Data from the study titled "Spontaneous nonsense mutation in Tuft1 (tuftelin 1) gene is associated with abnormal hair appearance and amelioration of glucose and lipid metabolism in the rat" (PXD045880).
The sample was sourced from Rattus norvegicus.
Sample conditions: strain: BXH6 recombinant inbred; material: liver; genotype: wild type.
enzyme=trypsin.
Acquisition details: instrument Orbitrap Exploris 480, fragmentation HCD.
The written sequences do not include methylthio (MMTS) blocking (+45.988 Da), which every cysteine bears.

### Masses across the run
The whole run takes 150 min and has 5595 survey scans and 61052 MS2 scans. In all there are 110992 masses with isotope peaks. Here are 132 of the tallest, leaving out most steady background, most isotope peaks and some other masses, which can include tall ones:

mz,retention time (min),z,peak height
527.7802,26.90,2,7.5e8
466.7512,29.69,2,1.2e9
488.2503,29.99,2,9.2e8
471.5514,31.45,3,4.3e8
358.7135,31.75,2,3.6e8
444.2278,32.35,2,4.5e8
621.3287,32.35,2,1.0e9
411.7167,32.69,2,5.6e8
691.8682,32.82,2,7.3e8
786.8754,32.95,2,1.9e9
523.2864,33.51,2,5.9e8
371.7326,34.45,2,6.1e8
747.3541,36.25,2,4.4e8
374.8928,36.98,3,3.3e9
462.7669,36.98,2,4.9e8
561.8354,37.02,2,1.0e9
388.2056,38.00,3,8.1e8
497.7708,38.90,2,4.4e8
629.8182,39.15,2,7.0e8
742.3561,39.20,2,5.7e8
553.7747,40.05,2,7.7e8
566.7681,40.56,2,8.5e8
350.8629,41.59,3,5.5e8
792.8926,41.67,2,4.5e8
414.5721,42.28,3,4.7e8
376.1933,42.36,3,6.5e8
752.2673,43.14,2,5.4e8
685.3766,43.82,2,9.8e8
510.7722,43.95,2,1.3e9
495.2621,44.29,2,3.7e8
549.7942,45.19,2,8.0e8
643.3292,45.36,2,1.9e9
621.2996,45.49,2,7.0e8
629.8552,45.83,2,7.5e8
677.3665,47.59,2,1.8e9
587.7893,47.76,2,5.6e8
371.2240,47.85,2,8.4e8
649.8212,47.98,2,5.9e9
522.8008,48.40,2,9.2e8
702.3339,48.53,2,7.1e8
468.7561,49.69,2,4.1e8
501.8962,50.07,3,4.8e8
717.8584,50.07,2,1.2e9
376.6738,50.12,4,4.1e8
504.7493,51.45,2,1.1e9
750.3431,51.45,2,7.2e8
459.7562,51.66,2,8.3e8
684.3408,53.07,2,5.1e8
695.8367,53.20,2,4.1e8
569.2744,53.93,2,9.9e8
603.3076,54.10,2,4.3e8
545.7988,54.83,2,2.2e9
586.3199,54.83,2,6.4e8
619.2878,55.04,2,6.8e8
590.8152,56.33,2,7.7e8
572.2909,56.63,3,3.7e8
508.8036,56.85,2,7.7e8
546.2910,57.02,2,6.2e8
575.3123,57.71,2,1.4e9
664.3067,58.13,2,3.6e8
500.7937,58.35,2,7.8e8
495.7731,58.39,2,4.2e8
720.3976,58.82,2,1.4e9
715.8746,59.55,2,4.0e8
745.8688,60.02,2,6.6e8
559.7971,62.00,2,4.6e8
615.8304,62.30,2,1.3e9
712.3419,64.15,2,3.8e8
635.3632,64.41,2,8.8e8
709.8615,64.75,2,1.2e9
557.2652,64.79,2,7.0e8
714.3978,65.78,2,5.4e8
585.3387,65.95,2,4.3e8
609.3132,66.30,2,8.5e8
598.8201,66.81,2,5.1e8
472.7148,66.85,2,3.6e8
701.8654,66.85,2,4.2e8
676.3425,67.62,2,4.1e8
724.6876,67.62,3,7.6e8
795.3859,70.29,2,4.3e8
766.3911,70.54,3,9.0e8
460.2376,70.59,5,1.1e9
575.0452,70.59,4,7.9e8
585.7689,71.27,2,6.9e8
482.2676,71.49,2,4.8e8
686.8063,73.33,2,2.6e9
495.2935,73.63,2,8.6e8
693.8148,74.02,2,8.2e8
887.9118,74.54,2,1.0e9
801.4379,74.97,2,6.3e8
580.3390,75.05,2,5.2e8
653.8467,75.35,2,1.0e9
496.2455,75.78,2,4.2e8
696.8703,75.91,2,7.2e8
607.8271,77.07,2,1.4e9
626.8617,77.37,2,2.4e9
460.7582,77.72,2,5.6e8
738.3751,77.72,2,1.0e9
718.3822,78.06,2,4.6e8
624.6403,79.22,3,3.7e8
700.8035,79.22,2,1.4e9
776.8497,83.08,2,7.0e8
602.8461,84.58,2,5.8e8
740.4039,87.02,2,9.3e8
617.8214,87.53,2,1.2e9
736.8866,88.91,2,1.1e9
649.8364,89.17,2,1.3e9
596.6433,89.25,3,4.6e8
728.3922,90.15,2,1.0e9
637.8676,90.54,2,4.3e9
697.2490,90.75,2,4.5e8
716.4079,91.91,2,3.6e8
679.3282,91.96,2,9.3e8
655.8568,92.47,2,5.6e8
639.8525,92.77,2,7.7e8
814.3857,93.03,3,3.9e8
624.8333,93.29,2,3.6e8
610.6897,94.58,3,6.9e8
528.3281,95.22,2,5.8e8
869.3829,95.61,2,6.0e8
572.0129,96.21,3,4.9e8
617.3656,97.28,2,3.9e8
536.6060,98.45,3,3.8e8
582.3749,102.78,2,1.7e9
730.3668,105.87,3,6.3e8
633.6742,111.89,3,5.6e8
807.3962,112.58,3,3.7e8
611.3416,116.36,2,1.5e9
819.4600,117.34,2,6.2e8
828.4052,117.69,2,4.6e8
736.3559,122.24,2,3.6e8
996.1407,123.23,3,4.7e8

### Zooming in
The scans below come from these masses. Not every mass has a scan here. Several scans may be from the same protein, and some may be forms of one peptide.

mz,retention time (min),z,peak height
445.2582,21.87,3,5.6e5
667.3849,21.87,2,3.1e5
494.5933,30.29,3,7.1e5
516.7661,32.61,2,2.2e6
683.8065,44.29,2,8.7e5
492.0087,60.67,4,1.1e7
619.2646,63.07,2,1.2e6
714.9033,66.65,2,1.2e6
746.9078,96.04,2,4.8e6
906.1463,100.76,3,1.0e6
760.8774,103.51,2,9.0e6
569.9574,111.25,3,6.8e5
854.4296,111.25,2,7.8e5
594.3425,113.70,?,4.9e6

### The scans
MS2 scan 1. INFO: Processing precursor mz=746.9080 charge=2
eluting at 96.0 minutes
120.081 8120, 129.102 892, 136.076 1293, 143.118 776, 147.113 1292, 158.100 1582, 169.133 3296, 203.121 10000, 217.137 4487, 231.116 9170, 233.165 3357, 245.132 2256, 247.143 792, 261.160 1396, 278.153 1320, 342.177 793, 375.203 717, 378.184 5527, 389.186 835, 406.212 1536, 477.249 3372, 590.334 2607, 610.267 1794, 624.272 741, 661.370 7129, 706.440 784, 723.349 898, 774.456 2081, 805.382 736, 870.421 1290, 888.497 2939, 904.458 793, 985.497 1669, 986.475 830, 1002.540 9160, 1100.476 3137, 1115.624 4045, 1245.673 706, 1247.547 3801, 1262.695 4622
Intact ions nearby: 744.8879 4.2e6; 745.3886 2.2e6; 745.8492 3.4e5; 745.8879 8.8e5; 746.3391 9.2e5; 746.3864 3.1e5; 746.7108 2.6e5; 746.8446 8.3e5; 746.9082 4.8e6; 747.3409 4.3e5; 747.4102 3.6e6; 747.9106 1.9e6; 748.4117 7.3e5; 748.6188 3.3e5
Possible sequences:
* MVFINNIALAQMK (0.99)
From: Leucine-rich PPR motif-containing protein, mitochondrial (Lrpprc, Q5SGE0)
Assignments: imm F at 120.081; y1-18 at 129.102; y1 at 147.113; a2 at 203.121; b2 at 231.116; FI-28 internal at 233.165; VF internal at 247.143; FI internal at 261.160; y2 at 278.153; INN internal at 342.177; FIN internal at 375.203; b3 at 378.184; y3-17 at 389.186; y3 at 406.212; y4 at 477.249; y5 at 590.334; y6 at 661.370; y7 at 774.456; y8 at 888.497; y9 at 1002.540; y10 at 1115.624; y11-17 at 1245.673; y11 at 1262.695

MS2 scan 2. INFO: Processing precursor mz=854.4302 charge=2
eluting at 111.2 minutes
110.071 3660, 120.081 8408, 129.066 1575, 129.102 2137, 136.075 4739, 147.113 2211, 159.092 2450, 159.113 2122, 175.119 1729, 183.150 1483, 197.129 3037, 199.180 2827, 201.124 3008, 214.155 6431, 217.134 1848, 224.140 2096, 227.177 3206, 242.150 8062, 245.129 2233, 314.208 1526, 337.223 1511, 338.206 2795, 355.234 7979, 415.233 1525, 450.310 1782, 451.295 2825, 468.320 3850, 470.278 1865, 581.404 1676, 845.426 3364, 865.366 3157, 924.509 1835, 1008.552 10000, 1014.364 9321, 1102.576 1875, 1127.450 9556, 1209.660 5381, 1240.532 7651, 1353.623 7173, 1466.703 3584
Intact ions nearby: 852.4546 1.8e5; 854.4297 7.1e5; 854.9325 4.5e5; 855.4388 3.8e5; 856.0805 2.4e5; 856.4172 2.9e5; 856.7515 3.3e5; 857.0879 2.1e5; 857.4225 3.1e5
Possible sequences:
* QLILLLCSEENMQK (0.99)
From: Leucine-rich PPR motif-containing protein, mitochondrial (Lrpprc, Q5SGE0)
Assignments: y1-18 at 129.102; y1 at 147.113; LI-28 internal at 199.180; a2 at 214.155; b2-18 at 224.140; LI internal at 227.177; b2 at 242.150; b3-18 at 337.223; b3-17 at 338.206; b3 at 355.234; b4-18 at 450.310; b4-17 at 451.295; b4 at 468.320; b5 at 581.404; precursor-18(2+) at 845.426; y7 at 865.366; y8 at 1014.364; y9 at 1127.450; y10 at 1240.532; y11 at 1353.623; y12 at 1466.703

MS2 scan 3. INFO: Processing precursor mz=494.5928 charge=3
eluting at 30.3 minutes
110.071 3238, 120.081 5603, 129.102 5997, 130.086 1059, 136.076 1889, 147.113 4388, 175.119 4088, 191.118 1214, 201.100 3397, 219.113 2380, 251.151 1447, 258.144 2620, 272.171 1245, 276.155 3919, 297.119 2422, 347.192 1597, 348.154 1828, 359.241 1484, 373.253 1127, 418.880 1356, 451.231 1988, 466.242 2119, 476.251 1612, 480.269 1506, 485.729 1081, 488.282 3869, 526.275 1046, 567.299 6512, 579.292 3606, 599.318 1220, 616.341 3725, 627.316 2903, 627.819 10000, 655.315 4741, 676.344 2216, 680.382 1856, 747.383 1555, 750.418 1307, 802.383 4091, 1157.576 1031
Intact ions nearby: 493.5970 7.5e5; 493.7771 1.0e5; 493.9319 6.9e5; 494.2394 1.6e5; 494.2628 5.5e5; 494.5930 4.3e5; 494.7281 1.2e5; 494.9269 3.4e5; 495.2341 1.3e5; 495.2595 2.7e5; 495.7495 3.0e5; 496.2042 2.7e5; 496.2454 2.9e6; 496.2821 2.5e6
Possible sequences:
* NRPSAEFLSAHPR (0.99)
From: Tubulin-specific chaperone E (Tbce, Q5FVQ9)
Assignments: imm H at 110.071; imm F at 120.081; y1 at 175.119; y2 at 272.171; AEF internal at 348.154; y4 at 480.269; b5 at 526.275; y5 at 567.299; a6 at 627.316; b6 at 655.315; y6 at 680.382; b7 at 802.383

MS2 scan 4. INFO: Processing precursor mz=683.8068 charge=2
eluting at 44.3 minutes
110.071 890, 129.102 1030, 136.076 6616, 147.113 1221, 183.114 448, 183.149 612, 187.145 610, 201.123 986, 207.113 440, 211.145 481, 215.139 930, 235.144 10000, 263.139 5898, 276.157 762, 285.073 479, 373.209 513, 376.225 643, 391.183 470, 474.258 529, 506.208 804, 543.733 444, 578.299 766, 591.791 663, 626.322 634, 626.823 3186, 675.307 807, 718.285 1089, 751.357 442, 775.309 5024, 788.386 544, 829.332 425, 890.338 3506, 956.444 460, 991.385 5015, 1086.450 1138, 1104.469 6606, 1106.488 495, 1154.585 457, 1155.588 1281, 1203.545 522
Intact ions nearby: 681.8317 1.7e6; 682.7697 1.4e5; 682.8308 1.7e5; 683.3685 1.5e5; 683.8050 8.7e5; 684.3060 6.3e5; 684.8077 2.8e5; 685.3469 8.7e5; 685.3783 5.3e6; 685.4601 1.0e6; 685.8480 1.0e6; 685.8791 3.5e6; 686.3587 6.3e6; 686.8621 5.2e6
Possible sequences:
* YVLTDGPDDDEK (0.99)
From: Tubulin-specific chaperone E (Tbce, Q5FVQ9)
Assignments: y1-18 at 129.102; imm Y at 136.076; y1 at 147.113; LT-28 internal at 187.145; LT internal at 215.139; a2 at 235.144; b2 at 263.139; y2 at 276.157; b3 at 376.225; y3 at 391.183; y4 at 506.208; y10-18(2+) at 543.733; y6 at 718.285; y7 at 775.309; y8 at 890.338; y9 at 991.385; y10-18 at 1086.450; y10 at 1104.469; y11 at 1203.545

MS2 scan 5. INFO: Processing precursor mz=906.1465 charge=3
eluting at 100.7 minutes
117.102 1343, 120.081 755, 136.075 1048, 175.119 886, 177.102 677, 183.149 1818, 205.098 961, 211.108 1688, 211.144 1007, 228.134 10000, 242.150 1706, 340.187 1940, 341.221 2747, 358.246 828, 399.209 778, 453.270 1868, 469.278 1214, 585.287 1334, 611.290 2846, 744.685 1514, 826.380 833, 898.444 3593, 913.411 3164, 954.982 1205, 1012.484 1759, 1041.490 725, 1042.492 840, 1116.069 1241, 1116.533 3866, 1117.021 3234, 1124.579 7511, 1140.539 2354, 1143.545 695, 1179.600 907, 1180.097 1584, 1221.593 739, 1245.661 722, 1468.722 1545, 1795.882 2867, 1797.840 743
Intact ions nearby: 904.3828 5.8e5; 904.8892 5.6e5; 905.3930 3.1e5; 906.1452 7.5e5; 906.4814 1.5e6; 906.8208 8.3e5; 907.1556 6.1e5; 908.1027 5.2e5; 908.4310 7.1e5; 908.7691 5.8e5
Possible sequences:
* VQIQPLELPMVTNIQVSSQPDSHR (0.99)
From: Interferon-induced protein 35 (Ifi35, F7FJL7)
Assignments: y1 at 175.119; PL-28 internal at 183.149; b2-17 at 211.108; PL internal at 211.144; b2 at 228.134; QI internal at 242.150; PLE internal at 340.187; b3 at 341.221; y3 at 399.209; PLEL internal at 453.270; b4 at 469.278; y5 at 611.290; y7 at 826.380; y16(2+) at 898.444; y8 at 913.411; y17(2+) at 954.982; y9 at 1012.484; y20-17(2+) at 1116.069; y20(2+) at 1124.579; y10 at 1140.539; y21-18(2+) at 1179.600; y21-17(2+) at 1180.097; y13 at 1468.722; y16 at 1795.882

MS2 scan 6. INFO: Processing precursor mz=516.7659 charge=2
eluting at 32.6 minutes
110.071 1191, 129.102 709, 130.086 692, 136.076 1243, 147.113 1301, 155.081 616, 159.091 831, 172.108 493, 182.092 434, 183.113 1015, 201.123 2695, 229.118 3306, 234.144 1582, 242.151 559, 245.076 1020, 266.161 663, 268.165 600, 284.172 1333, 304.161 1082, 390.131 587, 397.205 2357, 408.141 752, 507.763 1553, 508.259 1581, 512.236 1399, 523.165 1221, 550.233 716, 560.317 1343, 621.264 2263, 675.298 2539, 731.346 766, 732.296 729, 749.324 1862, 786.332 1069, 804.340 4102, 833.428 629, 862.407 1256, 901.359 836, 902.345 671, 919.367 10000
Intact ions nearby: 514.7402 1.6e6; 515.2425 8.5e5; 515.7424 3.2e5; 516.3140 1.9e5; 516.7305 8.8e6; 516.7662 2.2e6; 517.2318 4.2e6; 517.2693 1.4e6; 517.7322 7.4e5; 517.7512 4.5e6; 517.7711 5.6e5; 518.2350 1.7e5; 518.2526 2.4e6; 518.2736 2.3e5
Possible sequences:
* QASWYIHK (0.99)
From: a variant or close relative of Dihydropyrimidine dehydrogenase [NADP(+)] (Dpyd, O89000)
Assignments: imm H at 110.071; y1-18 at 129.102; y1-17 at 130.086; imm Y at 136.076; y1 at 147.113; imm W at 159.091; a2 at 172.108; b2-18 at 182.092; y2-18 at 266.161; y2 at 284.172; precursor-18(2+) at 507.763; precursor-17(2+) at 508.259; y4 at 560.317; b6-18 at 731.346; y6 at 833.428
Likely interfering peptide: ATLQAMDER/2 at m/z 517.75, with y2 at 304.161; y4 at 550.233; y5 at 621.264; y6 at 749.324; y7 at 862.407

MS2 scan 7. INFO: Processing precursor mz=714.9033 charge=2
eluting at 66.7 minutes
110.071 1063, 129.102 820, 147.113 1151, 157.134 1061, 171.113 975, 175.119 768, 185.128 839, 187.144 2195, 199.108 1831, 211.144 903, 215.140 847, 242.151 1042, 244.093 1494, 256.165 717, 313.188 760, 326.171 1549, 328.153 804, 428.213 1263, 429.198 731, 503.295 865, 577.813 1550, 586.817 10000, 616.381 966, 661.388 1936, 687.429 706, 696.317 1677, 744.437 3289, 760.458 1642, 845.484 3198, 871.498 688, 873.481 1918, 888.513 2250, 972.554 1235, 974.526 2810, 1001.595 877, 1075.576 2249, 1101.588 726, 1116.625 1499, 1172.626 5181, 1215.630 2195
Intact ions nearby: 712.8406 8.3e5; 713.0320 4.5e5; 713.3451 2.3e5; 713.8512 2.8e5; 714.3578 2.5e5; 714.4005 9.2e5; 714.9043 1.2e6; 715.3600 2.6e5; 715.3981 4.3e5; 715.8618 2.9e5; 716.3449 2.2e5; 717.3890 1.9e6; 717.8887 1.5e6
Possible sequences:
* LAQDIQVSSGGILK (0.90)
From: Ectonucleoside triphosphate diphosphohydrolase 1 (Entpd1, P97687)
Assignments: y1-18 at 129.102; y1 at 147.113; a2 at 157.134; b2 at 185.128; b3 at 313.188; b4 at 428.213; y7 at 661.388; y8 at 760.458; y9 at 888.513; y10 at 1001.595; y11 at 1116.625
Likely interfering peptide: VGVPTETGALTLNR/2 at m/z 714.40, with y1 at 175.119; b3 at 256.165; y4 at 503.295; y5 at 616.381; y7 at 744.437; y8 at 845.484; y9 at 974.526; y10 at 1075.576; y11 at 1172.626

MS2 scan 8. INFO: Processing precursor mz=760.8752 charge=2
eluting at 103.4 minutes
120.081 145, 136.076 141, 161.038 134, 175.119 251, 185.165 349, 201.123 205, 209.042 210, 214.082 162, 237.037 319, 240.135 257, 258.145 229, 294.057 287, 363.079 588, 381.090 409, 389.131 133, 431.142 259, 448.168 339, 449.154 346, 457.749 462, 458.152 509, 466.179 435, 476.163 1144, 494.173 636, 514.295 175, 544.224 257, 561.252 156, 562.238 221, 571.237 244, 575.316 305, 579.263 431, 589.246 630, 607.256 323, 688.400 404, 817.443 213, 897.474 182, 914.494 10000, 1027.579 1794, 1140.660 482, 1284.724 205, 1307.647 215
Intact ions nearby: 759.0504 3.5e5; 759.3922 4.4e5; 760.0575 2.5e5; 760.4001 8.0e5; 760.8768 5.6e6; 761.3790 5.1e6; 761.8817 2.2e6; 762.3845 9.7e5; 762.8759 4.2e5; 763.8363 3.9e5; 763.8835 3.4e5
Possible sequences:
* SCGSLLPELSLAER (0.99)
From: Leucine-rich PPR motif-containing protein, mitochondrial (Lrpprc, Q5SGE0)
Assignments: y1 at 175.119; SL internal at 201.123; a2 at 209.042; b2 at 237.037; GSL-18 internal at 240.135; GSL internal at 258.145; b3 at 294.057; b4-18 at 363.079; b4 at 381.090; y8(2+) at 457.749; a5 at 466.179; b5-18 at 476.163; b5 at 494.173; y9(2+) at 514.295; y5 at 575.316; a6 at 579.263; b6-18 at 589.246; b6 at 607.256; y6 at 688.400; y7 at 817.443; y8-17 at 897.474; y8 at 914.494; y9 at 1027.579; y10 at 1140.660; y12 at 1284.724

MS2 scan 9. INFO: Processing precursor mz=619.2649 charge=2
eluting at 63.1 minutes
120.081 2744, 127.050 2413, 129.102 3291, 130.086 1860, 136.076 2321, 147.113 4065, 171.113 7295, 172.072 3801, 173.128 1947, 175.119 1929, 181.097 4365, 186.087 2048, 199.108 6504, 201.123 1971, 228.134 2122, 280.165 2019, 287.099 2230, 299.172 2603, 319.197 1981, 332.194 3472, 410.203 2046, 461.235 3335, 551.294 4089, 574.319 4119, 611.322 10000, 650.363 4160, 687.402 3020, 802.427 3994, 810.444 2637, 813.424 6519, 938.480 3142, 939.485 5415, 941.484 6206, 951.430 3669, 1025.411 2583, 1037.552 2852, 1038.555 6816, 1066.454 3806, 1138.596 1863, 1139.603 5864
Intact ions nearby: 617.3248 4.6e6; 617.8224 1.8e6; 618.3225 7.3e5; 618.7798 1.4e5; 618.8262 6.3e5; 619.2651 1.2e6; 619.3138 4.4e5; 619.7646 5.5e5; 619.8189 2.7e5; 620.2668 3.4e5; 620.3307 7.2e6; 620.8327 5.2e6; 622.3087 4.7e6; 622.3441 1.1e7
Possible sequences:
* GNDCDLLEGQK (0.99)
From: Protein odr-4 homolog (Odr4, A0A8I6AVP7)
Assignments: y1-18 at 129.102; y1-17 at 130.086; y1 at 147.113; b2 at 172.072; b3 at 287.099; y3 at 332.194; y4 at 461.235; y5 at 574.319; y6 at 687.402; y7 at 802.427; y8 at 951.430; y9 at 1066.454

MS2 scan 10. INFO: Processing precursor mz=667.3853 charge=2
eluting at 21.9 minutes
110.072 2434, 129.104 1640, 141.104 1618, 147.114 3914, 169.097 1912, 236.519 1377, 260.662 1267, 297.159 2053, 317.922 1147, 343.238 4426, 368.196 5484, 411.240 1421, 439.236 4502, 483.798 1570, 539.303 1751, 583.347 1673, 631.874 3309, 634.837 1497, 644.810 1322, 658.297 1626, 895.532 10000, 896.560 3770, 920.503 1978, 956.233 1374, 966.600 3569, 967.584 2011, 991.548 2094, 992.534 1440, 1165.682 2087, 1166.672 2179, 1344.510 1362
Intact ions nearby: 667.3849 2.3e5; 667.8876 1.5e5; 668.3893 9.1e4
Possible sequences:
* APAQAPKGAQAPVK (0.99)
From: Large ribosomal subunit protein eL29 (Rpl29, P25886)
Assignments: y1-18 at 129.104; a2 at 141.104; y1 at 147.114; b2 at 169.097; PAQ internal at 297.159; y3 at 343.238; b4 at 368.196; a5 at 411.240; b5 at 439.236; y10(2+) at 483.798; y11-17(2+) at 539.303; y12(2+) at 583.347; y13(2+) at 631.874; y9 at 895.532; b10 at 920.503; y10 at 966.600; b11 at 991.548; y12 at 1165.682

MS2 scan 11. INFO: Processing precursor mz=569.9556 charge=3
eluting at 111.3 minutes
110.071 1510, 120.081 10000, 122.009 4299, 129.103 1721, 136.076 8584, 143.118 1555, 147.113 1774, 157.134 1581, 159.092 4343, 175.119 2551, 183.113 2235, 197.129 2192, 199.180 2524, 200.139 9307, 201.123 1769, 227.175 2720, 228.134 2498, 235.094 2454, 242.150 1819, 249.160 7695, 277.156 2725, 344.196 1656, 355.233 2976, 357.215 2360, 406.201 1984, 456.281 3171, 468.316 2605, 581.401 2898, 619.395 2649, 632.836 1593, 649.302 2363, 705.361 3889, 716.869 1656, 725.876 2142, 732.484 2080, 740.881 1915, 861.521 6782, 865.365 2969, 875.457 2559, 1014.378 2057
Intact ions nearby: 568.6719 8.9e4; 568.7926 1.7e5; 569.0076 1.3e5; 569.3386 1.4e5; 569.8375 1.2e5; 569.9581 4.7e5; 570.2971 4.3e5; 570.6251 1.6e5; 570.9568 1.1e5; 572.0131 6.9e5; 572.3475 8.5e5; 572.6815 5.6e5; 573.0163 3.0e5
Same neutral mass as scan 2, in a different charge state and at about the same time. Shared peaks include scan 2's b2, b3, b4, b5, y1, y7 and y8.
Possible sequences:
* QLILLLCSEENMQK (0.99)
From: Leucine-rich PPR motif-containing protein, mitochondrial (Lrpprc, Q5SGE0)
Assignments: y1-18 at 129.103; y1 at 147.113; b2 at 242.150; b3 at 355.233; b4 at 468.316; b5 at 581.401; y5 at 649.302; y7 at 865.365; y8 at 1014.378

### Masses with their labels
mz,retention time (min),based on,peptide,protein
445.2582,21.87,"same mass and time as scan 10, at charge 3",APAQAPKGAQAPVK,Rpl29
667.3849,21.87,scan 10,APAQAPKGAQAPVK,Rpl29
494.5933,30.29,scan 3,NRPSAEFLSAHPR,Tbce
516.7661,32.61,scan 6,QASWYIHK,a variant or close relative of Dpyd
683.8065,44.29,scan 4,YVLTDGPDDDEK,Tbce
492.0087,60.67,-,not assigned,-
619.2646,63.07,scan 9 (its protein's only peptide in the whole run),GNDCDLLEGQK,Odr4 (rests on one peptide)
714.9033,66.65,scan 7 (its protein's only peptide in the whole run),LAQDIQVSSGGILK,Entpd1 (rests on one peptide)
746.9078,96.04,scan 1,MVFINNIALAQMK,Lrpprc
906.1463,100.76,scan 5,VQIQPLELPMVTNIQVSSQPDSHR,Ifi35
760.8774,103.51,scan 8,SCGSLLPELSLAER,Lrpprc
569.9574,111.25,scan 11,QLILLLCSEENMQK,Lrpprc
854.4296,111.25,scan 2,QLILLLCSEENMQK,Lrpprc
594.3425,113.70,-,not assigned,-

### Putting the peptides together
- Scans 1, 2, 8 and 11: 3 peptides of Leucine-rich PPR motif-containing protein, mitochondrial (Lrpprc, Q5SGE0). These scans cover residues 128-141, 683-696 and 1175-1187 of its 1392 residues.
- Scans 3 and 4: 2 peptides of Tubulin-specific chaperone E (Tbce, Q5FVQ9). These scans cover residues 89-100 and 402-414 of its 524 residues.